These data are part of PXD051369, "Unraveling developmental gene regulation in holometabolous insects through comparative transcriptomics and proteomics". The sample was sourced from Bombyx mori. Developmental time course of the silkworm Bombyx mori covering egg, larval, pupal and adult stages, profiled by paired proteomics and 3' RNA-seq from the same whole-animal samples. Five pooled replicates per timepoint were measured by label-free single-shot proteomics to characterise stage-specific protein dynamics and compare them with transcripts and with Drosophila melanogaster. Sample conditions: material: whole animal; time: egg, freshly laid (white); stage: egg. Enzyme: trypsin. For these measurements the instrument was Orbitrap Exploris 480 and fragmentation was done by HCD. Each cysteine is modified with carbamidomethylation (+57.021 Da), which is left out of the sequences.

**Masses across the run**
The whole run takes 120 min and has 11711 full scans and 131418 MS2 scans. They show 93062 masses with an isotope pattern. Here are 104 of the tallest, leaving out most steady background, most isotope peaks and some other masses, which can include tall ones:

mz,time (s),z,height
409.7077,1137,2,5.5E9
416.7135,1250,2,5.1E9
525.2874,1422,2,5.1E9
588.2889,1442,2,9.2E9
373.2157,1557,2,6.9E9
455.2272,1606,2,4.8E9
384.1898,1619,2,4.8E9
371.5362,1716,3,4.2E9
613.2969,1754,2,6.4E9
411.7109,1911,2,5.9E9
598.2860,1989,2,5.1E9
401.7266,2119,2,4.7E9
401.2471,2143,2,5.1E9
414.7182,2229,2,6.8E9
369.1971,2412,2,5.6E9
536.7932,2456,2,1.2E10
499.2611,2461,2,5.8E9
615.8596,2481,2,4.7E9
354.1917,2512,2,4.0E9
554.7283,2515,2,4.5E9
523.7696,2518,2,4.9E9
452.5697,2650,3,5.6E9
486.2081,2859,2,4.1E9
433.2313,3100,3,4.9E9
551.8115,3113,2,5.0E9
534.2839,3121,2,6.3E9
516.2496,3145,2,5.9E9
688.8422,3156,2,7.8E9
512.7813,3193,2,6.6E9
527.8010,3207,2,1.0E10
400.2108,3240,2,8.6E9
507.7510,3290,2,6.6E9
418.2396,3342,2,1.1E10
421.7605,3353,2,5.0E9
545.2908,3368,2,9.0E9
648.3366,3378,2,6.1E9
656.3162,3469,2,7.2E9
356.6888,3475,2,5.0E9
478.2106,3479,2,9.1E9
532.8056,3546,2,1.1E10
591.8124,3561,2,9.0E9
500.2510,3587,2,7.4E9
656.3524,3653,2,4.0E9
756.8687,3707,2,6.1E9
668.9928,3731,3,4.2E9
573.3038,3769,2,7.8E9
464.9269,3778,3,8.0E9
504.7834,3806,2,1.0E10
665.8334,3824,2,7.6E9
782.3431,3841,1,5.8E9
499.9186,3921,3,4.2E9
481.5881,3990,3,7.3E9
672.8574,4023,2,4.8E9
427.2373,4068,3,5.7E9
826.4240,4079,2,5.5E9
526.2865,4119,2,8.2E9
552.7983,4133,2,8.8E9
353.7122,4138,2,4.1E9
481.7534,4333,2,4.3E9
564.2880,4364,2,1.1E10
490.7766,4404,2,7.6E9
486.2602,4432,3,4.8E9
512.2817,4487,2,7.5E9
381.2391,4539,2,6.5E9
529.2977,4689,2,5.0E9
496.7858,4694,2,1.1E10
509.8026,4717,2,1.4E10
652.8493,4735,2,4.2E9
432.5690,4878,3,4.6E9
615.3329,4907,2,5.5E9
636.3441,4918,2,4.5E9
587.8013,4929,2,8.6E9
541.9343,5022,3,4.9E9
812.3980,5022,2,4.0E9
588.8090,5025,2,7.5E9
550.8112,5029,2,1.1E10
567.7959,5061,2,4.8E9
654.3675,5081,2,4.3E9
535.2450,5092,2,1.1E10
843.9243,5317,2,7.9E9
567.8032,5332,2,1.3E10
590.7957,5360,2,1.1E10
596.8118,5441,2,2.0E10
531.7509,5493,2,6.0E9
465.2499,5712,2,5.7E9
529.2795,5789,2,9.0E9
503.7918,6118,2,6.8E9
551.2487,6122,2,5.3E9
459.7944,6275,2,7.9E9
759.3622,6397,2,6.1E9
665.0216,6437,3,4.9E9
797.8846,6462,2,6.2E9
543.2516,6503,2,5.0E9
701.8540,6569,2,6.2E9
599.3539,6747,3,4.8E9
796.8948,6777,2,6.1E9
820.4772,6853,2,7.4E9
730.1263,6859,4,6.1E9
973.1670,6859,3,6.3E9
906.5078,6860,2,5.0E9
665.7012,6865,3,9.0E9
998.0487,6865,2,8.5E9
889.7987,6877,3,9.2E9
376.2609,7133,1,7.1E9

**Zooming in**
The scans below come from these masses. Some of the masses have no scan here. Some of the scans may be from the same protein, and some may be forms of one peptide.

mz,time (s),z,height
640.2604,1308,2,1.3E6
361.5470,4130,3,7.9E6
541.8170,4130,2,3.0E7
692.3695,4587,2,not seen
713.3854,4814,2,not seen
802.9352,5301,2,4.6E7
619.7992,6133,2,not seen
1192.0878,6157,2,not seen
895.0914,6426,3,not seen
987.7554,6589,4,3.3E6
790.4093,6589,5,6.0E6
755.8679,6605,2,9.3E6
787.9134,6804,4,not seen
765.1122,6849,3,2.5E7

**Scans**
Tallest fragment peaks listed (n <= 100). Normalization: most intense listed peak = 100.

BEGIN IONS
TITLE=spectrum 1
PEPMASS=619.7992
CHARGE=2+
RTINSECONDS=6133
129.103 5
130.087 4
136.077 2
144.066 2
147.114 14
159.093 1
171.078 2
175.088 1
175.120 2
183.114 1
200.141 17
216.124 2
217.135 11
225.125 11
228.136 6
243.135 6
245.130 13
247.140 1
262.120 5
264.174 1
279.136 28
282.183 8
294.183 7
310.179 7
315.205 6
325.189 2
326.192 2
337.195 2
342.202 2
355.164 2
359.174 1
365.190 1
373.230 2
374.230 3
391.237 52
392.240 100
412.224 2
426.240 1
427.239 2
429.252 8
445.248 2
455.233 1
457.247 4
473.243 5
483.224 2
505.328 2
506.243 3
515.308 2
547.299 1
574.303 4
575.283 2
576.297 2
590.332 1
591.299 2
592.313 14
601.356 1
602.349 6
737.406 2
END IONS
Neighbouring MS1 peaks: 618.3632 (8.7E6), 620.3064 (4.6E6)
Fragment matches: no ion series assigned
Shortlist: not identified

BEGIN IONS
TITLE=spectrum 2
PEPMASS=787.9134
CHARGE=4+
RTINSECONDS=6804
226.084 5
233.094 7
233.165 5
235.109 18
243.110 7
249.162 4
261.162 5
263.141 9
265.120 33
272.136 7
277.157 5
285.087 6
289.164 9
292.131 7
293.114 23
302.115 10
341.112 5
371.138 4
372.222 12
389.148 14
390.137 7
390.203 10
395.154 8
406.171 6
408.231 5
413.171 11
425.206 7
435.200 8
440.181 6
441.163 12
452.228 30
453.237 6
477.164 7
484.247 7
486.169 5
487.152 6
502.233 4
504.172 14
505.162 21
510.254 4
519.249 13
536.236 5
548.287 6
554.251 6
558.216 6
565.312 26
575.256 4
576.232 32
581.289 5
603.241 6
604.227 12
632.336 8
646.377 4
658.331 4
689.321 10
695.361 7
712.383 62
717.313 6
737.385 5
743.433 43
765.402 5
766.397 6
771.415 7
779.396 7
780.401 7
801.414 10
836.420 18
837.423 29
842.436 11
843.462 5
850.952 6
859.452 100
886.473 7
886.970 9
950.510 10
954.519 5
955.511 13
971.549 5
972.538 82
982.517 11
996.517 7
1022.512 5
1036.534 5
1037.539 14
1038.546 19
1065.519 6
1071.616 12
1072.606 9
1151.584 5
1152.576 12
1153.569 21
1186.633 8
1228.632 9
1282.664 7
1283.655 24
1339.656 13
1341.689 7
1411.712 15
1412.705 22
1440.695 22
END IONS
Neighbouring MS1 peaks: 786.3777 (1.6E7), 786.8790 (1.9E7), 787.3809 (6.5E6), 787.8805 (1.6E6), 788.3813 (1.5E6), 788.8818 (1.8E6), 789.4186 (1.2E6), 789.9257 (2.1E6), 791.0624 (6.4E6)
Fragment matches: {"372.222": "y7(2+)", "510.254": "b4", "581.289": "b5", "646.377": "y6", "743.433": "y7", "765.402": "b7", "801.414": "b15(2+)", "842.436": "b16-17(2+)", "850.952": "b16(2+)", "886.473": "b17(2+)", "886.970": "b17(2+)+i", "954.519": "y9-17", "971.549": "y9", "996.517": "b19(2+)", "1151.584": "b11"}
Shortlist:
#1 LMHQAALLGESIHEAVAYGWEVPSLDAIK (0.90)
Protein: thioredoxin-disulfide reductase (NADPH) (A0A8R2LXT5)
Apparently also in the isolation window: SFWDSLGFIENEK/2 at m/z 786.38, with b2 235.109, y3 390.203, y4 519.249, y6 779.396, y7 836.420, y9 1036.534

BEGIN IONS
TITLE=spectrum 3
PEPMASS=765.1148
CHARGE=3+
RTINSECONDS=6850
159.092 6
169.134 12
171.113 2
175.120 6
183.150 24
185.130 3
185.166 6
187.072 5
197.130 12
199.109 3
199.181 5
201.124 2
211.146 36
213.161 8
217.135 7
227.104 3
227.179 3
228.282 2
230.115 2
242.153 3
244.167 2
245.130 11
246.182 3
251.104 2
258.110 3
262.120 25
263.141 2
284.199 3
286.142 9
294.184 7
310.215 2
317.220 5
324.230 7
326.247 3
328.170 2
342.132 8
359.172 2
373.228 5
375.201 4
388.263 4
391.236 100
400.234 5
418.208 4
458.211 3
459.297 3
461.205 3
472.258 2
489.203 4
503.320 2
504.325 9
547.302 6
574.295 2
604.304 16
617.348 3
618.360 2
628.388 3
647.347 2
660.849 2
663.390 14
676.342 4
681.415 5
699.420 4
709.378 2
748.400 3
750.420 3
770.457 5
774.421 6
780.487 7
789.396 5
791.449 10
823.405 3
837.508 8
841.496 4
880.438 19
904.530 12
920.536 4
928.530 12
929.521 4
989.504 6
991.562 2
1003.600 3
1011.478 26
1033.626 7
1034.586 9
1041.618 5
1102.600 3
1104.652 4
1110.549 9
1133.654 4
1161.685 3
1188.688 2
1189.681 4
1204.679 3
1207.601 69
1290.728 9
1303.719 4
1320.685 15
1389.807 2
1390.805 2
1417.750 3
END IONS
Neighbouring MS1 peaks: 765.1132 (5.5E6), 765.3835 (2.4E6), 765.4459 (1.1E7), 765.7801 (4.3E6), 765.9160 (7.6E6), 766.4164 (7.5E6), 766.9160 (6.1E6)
Fragment matches: {"199.181": "a2", "227.179": "b2", "246.182": "y2", "284.199": "b3", "317.220": "y3", "388.263": "y4", "459.297": "y5", "663.390": "y7", "681.415": "b6", "774.421": "y8-17", "780.487": "b7", "791.449": "y8", "837.508": "b8", "904.530": "y9", "1003.600": "y10", "1033.626": "b10", "1104.652": "b11", "1161.685": "b12", "1189.681": "y12", "1290.728": "b13", "1389.807": "b14", "1390.805": "b14+i"}
Shortlist:
#1 ILGLHFVGPVAGEVIQGFAAAVK (0.99)
Protein: thioredoxin-disulfide reductase (NADPH) (A0A8R2LXT5)

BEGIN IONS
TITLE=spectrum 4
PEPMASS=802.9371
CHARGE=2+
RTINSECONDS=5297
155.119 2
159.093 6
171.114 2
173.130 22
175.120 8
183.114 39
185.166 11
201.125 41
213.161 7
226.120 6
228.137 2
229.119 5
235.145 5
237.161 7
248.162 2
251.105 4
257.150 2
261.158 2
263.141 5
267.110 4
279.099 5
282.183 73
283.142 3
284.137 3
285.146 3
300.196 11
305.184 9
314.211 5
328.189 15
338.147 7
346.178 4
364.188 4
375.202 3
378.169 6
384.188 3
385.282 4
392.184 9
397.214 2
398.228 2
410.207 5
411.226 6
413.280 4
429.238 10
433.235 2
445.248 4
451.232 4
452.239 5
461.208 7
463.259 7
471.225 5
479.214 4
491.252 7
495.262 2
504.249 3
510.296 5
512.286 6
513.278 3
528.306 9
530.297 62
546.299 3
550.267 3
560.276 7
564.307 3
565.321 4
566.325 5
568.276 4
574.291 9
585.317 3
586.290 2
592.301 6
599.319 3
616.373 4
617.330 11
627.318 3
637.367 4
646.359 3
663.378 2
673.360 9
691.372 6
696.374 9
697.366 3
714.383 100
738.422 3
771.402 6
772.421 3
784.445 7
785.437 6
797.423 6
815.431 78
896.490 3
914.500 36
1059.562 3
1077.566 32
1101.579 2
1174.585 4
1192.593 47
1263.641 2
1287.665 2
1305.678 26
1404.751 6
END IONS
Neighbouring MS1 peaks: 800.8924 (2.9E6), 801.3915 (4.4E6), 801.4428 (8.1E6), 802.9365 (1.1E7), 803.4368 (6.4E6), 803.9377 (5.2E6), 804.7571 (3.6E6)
Fragment matches: {"173.130": "a2", "183.114": "b2-18", "185.166": "int(VL-28)", "201.125": "b2", "213.161": "int(VL)", "226.120": "int(PQ)", "229.119": "int(LD)", "235.145": "int(YV-28)", "248.162": "y2", "251.105": "int(DY-28)", "263.141": "int(YV)", "279.099": "int(DY)", "282.183": "b3-18", "283.142": "int(PQG)", "300.196": "b3", "305.184": "y3", "314.211": "int(TVL)", "328.189": "int(VLD)", "346.178": "int(YVT-18)", "364.188": "int(YVT)", "378.169": "int(DYV)", "384.188": "int(PQGT)", "385.282": "a4", "392.184": "int(LDY)", "410.207": "int(PSPQ)", "413.280": "b4", "429.238": "int(TVLD)", "479.214": "int(DYVT)", "491.252": "int(VLDY)", "510.296": "b5-18", "512.286": "y5-18", "528.306": "b5", "530.297": "y5", "568.276": "int(PSPQGT)", "599.319": "y6-18", "617.330": "y6", "663.378": "a6", "673.360": "b6-18", "691.372": "b6", "696.374": "y7-18", "714.383": "y7", "797.423": "y8-18", "815.431": "y8", "896.490": "y9-18", "914.500": "y9", "1059.562": "y10-18", "1077.566": "y10", "1174.585": "y11-18", "1192.593": "y11", "1287.665": "y12-18", "1305.678": "y12", "1404.751": "y13"}
Shortlist:
#1 VTVLDYVTPSPQGTK (0.99)
Protein: thioredoxin-disulfide reductase (NADPH) (A0A8R2LXT5)

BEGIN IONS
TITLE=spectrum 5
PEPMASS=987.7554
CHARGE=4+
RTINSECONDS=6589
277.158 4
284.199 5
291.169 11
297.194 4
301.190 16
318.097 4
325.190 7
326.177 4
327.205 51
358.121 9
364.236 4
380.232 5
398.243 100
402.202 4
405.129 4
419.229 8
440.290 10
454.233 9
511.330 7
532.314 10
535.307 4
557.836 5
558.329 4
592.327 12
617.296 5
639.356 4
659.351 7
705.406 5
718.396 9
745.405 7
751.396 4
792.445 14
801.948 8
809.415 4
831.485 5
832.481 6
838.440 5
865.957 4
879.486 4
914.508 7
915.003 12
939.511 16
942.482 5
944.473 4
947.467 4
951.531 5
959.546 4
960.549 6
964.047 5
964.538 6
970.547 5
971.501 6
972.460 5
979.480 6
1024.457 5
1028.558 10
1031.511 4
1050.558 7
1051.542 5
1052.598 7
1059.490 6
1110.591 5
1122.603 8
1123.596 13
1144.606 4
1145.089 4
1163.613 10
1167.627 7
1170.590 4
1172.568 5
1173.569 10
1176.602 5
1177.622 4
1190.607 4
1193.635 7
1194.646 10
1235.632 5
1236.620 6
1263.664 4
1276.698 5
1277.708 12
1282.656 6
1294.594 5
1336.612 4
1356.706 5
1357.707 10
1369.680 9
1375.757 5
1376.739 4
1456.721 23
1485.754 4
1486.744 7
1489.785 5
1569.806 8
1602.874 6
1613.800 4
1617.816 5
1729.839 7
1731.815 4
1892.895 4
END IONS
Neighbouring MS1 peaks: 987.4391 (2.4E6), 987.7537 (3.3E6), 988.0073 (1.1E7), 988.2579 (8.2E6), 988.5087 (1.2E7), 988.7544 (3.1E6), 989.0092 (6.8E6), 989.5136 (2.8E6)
Fragment matches: {"284.199": "int(VIA)", "301.190": "y3", "318.097": "int(SDD)", "325.190": "int(PGAV)", "327.205": "b3", "380.232": "y4-18", "398.243": "y4", "405.129": "int(SSDD)", "440.290": "b4", "454.233": "int(PGAVE)", "511.330": "b5", "535.307": "y5", "557.836": "b11(2+)", "592.327": "y6", "617.296": "int(PGAVEY)", "639.356": "b12(2+)", "705.406": "y7", "745.405": "b14(2+)", "792.445": "y8", "801.948": "b15(2+)", "914.508": "b18(2+)", "915.003": "b18(2+)+i", "939.511": "y9", "964.047": "b19(2+)", "1028.558": "b20(2+)", "1052.598": "y10", "1167.627": "y11", "1173.569": "y22(2+)", "1277.708": "b12", "1282.656": "y12", "1369.680": "y13", "1456.721": "y14", "1489.785": "b14", "1569.806": "y15", "1602.874": "b15", "1613.800": "b30-17(2+)", "1729.839": "y16", "1892.895": "y17"}
Shortlist:
#1 NIVIAVGGRPHYPDIPGAVEYCISSDDIFSLGHPPGK (0.99)
Protein: thioredoxin-disulfide reductase (NADPH) (A0A8R2LXT5)

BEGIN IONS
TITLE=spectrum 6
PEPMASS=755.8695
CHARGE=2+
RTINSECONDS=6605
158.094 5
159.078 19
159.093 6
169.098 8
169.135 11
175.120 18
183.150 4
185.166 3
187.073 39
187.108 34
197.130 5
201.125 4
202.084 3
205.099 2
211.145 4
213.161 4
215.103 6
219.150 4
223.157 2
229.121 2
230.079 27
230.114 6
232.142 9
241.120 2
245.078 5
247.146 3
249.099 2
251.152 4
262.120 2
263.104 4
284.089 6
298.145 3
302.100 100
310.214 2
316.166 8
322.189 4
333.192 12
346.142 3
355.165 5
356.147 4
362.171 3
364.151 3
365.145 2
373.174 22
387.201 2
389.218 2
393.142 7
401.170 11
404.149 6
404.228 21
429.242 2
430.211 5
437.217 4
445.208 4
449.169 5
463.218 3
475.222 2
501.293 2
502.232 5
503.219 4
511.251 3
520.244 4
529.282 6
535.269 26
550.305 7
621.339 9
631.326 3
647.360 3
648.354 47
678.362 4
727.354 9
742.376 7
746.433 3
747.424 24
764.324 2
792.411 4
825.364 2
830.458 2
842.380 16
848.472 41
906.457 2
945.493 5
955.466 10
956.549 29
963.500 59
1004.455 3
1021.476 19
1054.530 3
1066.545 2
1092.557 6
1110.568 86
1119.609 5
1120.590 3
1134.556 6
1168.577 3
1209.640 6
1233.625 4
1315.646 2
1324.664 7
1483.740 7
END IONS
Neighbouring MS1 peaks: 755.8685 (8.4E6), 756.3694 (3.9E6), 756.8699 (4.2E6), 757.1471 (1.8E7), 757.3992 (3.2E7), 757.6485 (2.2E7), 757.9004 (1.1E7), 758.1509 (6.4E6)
Fragment matches: {"158.094": "y1-17", "159.078": "a2", "175.120": "y1", "185.166": "int(VL-28)", "187.073": "b2", "187.108": "int(DV-28)", "201.125": "int(TV)", "213.161": "int(VL)", "215.103": "int(DV)", "219.150": "int(VF-28)", "230.114": "int(ATG)", "232.142": "y2", "245.078": "int(ED)", "247.146": "int(VF)", "263.104": "int(FD)", "284.089": "b3-18", "302.100": "b3", "316.166": "y3-17", "333.192": "y3", "346.142": "int(FDT-18)", "362.171": "int(DVF)", "364.151": "int(FDT)", "373.174": "a4", "387.201": "y4-17", "401.170": "b4", "404.228": "y4", "535.269": "y5", "631.326": "y6-17", "648.354": "y6", "727.354": "y13(2+)", "747.424": "y7", "830.458": "y8-18", "848.472": "y8", "945.493": "y9-18", "963.500": "y9", "1092.557": "y10-18", "1110.568": "y10", "1209.640": "y11", "1324.664": "y12"}
Shortlist:
#1 GEDVFDTVLMATGR (0.99)
Protein: thioredoxin-disulfide reductase (NADPH) (A0A8R2LXT5)

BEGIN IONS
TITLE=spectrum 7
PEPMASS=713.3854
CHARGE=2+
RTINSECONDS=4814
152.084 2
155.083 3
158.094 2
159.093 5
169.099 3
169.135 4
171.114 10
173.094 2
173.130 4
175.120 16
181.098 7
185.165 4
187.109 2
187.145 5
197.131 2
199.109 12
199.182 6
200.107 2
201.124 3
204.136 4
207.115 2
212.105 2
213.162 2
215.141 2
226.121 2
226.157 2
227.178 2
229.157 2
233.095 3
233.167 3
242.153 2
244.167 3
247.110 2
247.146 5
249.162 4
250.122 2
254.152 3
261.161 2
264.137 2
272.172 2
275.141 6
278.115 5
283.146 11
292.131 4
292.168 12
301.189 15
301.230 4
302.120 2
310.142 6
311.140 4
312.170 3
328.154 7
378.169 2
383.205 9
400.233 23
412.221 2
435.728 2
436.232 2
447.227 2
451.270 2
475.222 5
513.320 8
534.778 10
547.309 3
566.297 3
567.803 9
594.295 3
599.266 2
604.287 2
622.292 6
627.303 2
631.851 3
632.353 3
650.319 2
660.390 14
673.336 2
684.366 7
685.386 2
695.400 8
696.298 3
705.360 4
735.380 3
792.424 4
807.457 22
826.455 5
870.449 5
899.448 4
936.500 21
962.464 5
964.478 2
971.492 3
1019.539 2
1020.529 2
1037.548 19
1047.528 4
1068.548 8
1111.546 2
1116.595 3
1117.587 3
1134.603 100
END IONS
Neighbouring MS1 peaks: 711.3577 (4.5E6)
Fragment matches: {"158.094": "y1-17", "171.114": "int(PT-28)", "175.120": "y1", "181.098": "int(PT-18)", "199.109": "int(PT)", "226.121": "int(PQ)", "226.157": "int(KP)", "233.167": "int(FI-28)", "261.161": "int(FI)", "275.141": "b2-17", "292.168": "b2", "310.142": "int(PTE-18)", "328.154": "int(PTE)", "378.169": "int(TEF)", "383.205": "y3-17", "400.233": "y3", "475.222": "int(PTEF)", "513.320": "y4", "567.803": "y9(2+)", "622.292": "int(PTEFF)", "631.851": "y10(2+)", "632.353": "y10(2+)+i", "660.390": "y5", "735.380": "int(PTEFFI)", "807.457": "y6", "936.500": "y7", "1019.539": "y8-18", "1020.529": "y8-17", "1037.548": "y8", "1116.595": "y9-18", "1134.603": "y9"}
Shortlist:
#1 YKPTEFFIPQR (0.99)
Protein: thioredoxin-disulfide reductase (NADPH) (A0A8R2LXT5)

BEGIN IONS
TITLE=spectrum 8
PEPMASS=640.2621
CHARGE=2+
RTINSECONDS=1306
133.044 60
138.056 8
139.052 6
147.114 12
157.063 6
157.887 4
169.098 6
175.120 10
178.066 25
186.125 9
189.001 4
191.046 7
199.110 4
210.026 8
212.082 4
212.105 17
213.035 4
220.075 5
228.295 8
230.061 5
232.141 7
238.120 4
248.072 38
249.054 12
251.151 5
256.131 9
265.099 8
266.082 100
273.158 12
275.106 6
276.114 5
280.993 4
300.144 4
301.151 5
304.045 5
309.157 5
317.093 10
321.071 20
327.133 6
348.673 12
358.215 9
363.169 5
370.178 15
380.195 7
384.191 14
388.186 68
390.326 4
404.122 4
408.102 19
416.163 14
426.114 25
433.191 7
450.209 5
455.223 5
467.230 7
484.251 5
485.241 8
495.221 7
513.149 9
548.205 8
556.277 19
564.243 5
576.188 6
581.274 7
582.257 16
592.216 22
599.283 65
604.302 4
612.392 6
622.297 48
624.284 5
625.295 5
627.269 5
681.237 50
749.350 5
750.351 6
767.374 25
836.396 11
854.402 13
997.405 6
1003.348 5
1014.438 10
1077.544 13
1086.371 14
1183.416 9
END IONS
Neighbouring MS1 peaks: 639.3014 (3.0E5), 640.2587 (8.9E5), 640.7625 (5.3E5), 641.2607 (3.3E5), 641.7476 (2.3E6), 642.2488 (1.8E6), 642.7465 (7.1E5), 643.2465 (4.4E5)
Fragment matches: {"133.044": "immonium C(cam)", "169.098": "int(PA)", "186.125": "int(GK)", "212.105": "int(PN)", "248.072": "y2-18", "256.131": "b3-17", "266.082": "y2", "273.158": "b3", "300.144": "b6(2+)", "301.151": "int(GKD)", "309.157": "int(PNP)", "321.071": "int(CC)", "327.133": "int(DPN)", "348.673": "b7(2+)", "370.178": "b4-18", "380.195": "int(PNPA)", "384.191": "b8(2+)", "388.186": "b4", "408.102": "y3-18", "416.163": "int(PASC)", "426.114": "y3", "467.230": "b5-18", "485.241": "b5", "513.149": "y4", "581.274": "b6-18", "582.257": "b6-17", "599.283": "b6", "681.237": "y6", "750.351": "b8-17", "767.374": "b8", "836.396": "b9-18", "854.402": "b9", "997.405": "b10-17", "1014.438": "b10"}
Shortlist:
#1 SGKDPNPASCCS (0.99)
Protein: thioredoxin-disulfide reductase (NADPH) (A0A8R2LXT5)

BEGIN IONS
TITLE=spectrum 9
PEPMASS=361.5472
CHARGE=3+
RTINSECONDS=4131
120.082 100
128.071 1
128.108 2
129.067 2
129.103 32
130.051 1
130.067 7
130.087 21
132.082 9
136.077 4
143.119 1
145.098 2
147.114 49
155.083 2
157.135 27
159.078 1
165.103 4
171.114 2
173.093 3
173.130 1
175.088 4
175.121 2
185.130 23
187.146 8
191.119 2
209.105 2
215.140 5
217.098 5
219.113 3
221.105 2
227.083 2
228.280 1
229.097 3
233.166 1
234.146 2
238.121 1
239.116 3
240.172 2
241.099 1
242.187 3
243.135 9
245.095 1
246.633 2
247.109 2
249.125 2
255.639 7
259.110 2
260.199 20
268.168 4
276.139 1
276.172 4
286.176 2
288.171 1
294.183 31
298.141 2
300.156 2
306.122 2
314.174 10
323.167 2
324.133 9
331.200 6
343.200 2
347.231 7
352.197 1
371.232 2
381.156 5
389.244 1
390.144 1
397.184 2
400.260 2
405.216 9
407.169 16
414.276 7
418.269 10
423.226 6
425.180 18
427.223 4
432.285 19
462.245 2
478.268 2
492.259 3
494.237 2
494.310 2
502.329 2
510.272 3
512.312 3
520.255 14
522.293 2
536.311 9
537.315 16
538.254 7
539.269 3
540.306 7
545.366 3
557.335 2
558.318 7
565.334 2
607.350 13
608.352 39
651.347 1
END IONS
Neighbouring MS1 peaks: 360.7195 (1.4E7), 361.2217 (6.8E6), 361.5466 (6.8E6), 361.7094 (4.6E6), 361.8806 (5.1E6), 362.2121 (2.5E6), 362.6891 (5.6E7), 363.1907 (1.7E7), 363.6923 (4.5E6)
Fragment matches: {"129.103": "y1-18", "130.087": "y1-17", "147.114": "y1", "159.078": "a2", "242.187": "y2-18", "260.199": "y2", "268.168": "int(IAT-18)", "286.176": "int(IAT)", "306.122": "b3-18", "324.133": "b3", "397.184": "a4", "407.169": "b4-18", "414.276": "y4-18", "425.180": "b4", "432.285": "y4", "520.255": "b5-18", "545.366": "y5", "651.347": "b6"}
Shortlist:
#1 DAHTLIATLK (0.99)
Protein: thioredoxin-disulfide reductase (NADPH) (A0A8R2LXT5)

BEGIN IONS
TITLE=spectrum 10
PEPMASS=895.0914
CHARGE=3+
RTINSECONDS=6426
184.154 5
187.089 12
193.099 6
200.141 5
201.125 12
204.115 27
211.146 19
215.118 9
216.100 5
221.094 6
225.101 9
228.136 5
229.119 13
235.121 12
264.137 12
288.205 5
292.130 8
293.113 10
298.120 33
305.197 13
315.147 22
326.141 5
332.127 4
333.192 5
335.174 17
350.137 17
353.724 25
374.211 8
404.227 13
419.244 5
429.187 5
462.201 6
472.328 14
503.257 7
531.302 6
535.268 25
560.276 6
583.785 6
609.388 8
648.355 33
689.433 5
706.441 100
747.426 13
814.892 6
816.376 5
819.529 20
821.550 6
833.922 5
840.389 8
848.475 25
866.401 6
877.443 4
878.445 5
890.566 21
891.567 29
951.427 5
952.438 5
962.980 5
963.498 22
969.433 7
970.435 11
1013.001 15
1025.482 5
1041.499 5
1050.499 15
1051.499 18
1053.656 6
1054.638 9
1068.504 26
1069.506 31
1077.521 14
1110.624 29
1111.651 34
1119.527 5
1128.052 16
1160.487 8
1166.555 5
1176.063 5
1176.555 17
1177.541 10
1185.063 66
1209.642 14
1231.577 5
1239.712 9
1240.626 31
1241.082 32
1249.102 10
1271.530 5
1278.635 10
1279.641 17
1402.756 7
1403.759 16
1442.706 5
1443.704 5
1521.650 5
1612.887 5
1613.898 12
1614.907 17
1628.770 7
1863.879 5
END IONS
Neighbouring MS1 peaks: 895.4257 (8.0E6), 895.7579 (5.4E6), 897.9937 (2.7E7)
Against scan 6, the neutral mass is about 1172.53 Da heavier. Recurring here: scan 6's y3, y4, y5, y6, y7, y8, y9 and y11.
Fragment matches: {"215.118": "y2-17", "298.120": "b2-17", "315.147": "b2", "333.192": "y3", "374.211": "y7(2+)", "404.227": "y4", "429.187": "b3", "535.268": "y5", "648.355": "y6", "747.426": "y7", "833.922": "y15(2+)", "848.475": "y8", "963.498": "y9", "1013.001": "y18(2+)", "1068.504": "y19-18(2+)", "1077.521": "y19(2+)", "1119.527": "y20-17(2+)", "1128.052": "y20(2+)", "1176.063": "y21-18(2+)", "1176.555": "y21-17(2+)", "1185.063": "y21(2+)", "1209.642": "y11", "1249.102": "y22(2+)"}
Shortlist:
#1 WQNTETQERGEDVFDTVLMATGR (0.99)
Protein: thioredoxin-disulfide reductase (NADPH) (A0A8R2LXT5)

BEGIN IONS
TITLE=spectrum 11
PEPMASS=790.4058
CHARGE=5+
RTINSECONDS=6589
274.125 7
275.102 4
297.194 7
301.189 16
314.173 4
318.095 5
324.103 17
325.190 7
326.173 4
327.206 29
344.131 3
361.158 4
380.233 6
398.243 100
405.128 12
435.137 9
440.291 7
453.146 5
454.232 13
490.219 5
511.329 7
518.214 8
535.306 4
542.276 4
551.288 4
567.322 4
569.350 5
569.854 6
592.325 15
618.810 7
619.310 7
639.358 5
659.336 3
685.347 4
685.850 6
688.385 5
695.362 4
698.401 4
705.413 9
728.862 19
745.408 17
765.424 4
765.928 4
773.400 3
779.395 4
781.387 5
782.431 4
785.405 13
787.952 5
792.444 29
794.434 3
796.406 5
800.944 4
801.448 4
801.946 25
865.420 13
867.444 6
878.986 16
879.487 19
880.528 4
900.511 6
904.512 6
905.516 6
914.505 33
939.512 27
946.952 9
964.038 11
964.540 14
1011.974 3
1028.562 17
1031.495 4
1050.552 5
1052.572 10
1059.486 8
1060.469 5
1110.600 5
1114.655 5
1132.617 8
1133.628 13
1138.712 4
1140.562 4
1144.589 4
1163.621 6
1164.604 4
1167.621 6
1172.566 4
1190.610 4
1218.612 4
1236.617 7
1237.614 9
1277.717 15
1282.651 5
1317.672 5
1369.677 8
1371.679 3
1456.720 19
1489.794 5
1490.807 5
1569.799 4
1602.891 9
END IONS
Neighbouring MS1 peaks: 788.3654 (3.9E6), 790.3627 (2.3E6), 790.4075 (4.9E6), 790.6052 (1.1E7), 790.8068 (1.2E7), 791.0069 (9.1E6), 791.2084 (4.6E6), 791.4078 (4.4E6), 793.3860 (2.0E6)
The same neutral mass as scan 5, in a different charge state and at about the same time. Shared peaks include that scan's y7, y8, y9, y11, y12, y13, y14 and y15.
Fragment matches: {"274.125": "int(CI)", "301.189": "y3", "318.095": "int(SDD)", "324.103": "int(YC)", "325.190": "int(PGAV)", "326.173": "int(PDI)", "327.206": "b3", "361.158": "int(CIS)", "380.233": "y4-18", "398.243": "y4", "405.128": "int(SSDD)", "435.137": "int(EYC-18)", "440.291": "b4", "453.146": "int(EYC)", "454.232": "int(PGAVE)", "511.329": "b5", "535.306": "y5", "551.288": "int(PDIPGA)", "567.322": "b16(3+)", "592.325": "y6", "639.358": "b12(2+)", "685.347": "y13(2+)", "688.385": "y7-17", "705.413": "y7", "728.862": "y14(2+)", "745.408": "b14(2+)", "785.405": "y15(2+)", "792.444": "y8", "801.946": "b15(2+)", "865.420": "y16(2+)", "878.986": "b17(2+)", "879.487": "b17(2+)+i", "914.505": "b18(2+)", "939.512": "y9", "946.952": "y17(2+)", "964.038": "b19(2+)", "964.540": "b19(2+)+i", "1028.562": "b20(2+)", "1114.655": "b11", "1167.621": "y11", "1277.717": "b12", "1282.651": "y12", "1369.677": "y13", "1456.720": "y14", "1489.794": "b14", "1490.807": "b14+i", "1569.799": "y15", "1602.891": "b15"}
Shortlist:
#1 NIVIAVGGRPHYPDIPGAVEYCISSDDIFSLGHPPGK (0.99)
Protein: thioredoxin-disulfide reductase (NADPH) (A0A8R2LXT5)

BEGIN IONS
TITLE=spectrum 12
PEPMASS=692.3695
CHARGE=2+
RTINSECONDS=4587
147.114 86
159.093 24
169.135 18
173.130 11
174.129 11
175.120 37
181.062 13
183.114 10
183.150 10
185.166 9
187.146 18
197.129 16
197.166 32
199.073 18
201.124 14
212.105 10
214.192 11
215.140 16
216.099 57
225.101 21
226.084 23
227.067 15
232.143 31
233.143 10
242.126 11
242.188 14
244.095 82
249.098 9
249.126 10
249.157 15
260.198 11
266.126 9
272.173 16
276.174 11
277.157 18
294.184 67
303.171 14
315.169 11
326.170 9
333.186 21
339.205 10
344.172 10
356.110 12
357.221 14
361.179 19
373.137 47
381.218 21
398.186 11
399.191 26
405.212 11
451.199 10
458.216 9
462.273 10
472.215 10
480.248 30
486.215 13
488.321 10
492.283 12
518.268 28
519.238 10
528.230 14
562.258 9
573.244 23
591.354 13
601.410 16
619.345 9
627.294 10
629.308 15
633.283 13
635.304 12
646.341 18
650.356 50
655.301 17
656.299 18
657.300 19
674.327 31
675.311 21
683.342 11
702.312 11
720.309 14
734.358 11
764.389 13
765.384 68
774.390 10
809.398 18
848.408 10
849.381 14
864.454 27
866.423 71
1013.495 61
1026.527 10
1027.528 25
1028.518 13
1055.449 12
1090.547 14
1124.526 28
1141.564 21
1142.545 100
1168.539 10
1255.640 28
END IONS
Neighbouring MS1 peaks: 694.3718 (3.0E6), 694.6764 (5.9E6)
Fragment matches: {"147.114": "y1", "214.192": "a2", "242.188": "b2", "276.174": "y2-18", "277.157": "y2-17", "294.184": "y2", "339.205": "b3-18", "405.212": "y3-18", "480.248": "y4", "591.354": "a5", "619.345": "b5", "650.356": "y6", "765.384": "y7", "864.454": "y8", "1090.547": "b10", "1124.526": "y10-18", "1142.545": "y10", "1255.640": "y11"}
Shortlist:
#1 KIDYVN[Deamidated]GLGEFK (0.90)
Protein: thioredoxin-disulfide reductase (NADPH) (A0A8R2LXT5)

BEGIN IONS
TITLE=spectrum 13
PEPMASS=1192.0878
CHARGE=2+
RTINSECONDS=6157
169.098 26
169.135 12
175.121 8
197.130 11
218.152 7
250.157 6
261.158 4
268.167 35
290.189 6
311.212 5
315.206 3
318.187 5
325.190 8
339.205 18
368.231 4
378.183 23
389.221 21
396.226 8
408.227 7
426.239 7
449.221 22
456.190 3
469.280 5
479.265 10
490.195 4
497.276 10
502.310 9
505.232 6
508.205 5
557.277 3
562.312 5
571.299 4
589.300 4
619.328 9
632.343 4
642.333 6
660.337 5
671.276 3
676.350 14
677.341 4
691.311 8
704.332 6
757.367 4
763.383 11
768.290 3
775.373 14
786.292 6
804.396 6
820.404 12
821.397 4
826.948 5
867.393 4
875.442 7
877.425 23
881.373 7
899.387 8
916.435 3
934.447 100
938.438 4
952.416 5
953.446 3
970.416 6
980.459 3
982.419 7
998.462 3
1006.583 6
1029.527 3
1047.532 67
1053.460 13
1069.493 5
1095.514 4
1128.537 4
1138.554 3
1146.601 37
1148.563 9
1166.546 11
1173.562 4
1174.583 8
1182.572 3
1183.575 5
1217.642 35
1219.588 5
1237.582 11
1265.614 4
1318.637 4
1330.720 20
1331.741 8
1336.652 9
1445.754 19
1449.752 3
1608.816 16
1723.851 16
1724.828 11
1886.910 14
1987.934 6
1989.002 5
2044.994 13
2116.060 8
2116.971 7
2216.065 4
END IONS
Fragment matches: {"169.098": "b2", "169.135": "int(PV-28)", "197.130": "int(PV)", "218.152": "y2", "250.157": "b3-18", "268.167": "b3", "311.212": "a4", "325.190": "int(PVAG)", "339.205": "b4", "368.231": "a5", "378.183": "y3", "396.226": "b5", "426.239": "int(PVAGT)", "449.221": "y4", "469.280": "a6", "479.265": "b6-18", "497.276": "b6", "562.312": "y5", "589.300": "int(PVAGTY)", "619.328": "y6", "632.343": "a7", "642.333": "b7-18", "660.337": "b7", "676.350": "y7", "763.383": "y8", "775.373": "b8", "820.404": "y9", "877.425": "y10", "916.435": "y11-18", "934.447": "y11", "938.438": "b9", "1029.527": "y12-18", "1047.532": "y12", "1053.460": "b10", "1138.554": "a11", "1146.601": "y13", "1166.546": "b11", "1183.575": "precursor-17(2+)", "1217.642": "y14", "1237.582": "b12", "1318.637": "b13-18", "1330.720": "y15", "1336.652": "b13", "1445.754": "y16", "1608.816": "y17", "1723.851": "y18", "1886.910": "y19", "2044.994": "y21"}
Shortlist:
#1 APVAGTYDYDLAVIGGGSGGLACAK (0.99)
Protein: thioredoxin-disulfide reductase (NADPH) (A0A8R2LXT5)

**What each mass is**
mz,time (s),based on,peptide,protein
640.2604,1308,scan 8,SGKDPNPASCCS,thioredoxin-disulfide reductase (NADPH) (A0A8R2LXT5)
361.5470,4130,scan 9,DAHTLIATLK,thioredoxin-disulfide reductase (NADPH) (A0A8R2LXT5)
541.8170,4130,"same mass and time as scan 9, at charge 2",DAHTLIATLK,thioredoxin-disulfide reductase (NADPH) (A0A8R2LXT5)
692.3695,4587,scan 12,KIDYVN[Deamidated]GLGEFK,thioredoxin-disulfide reductase (NADPH) (A0A8R2LXT5)
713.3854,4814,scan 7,YKPTEFFIPQR,thioredoxin-disulfide reductase (NADPH) (A0A8R2LXT5)
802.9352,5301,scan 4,VTVLDYVTPSPQGTK,thioredoxin-disulfide reductase (NADPH) (A0A8R2LXT5)
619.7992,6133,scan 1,unlabelled,-
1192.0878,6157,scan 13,APVAGTYDYDLAVIGGGSGGLACAK,thioredoxin-disulfide reductase (NADPH) (A0A8R2LXT5)
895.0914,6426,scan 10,WQNTETQERGEDVFDTVLMATGR,thioredoxin-disulfide reductase (NADPH) (A0A8R2LXT5)
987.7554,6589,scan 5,NIVIAVGGRPHYPDIPGAVEYCISSDDIFSLGHPPGK,thioredoxin-disulfide reductase (NADPH) (A0A8R2LXT5)
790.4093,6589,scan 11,NIVIAVGGRPHYPDIPGAVEYCISSDDIFSLGHPPGK,thioredoxin-disulfide reductase (NADPH) (A0A8R2LXT5)
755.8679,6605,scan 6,GEDVFDTVLMATGR,thioredoxin-disulfide reductase (NADPH) (A0A8R2LXT5)
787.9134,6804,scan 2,LMHQAALLGESIHEAVAYGWEVPSLDAIK,thioredoxin-disulfide reductase (NADPH) (A0A8R2LXT5)
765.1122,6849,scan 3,ILGLHFVGPVAGEVIQGFAAAVK,thioredoxin-disulfide reductase (NADPH) (A0A8R2LXT5)

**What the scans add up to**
- Scans 2, 3, 4, 5, 6, 7, 8, 9, 10, 11, 12 and 13: 11 peptides of thioredoxin-disulfide reductase (NADPH) (A0A8R2LXT5). These scans cover residues 2-26, 35-49, 66-94, 123-144, 155-191, 267-289, 401-411, 430-452 and 483-494 of its 494 residues.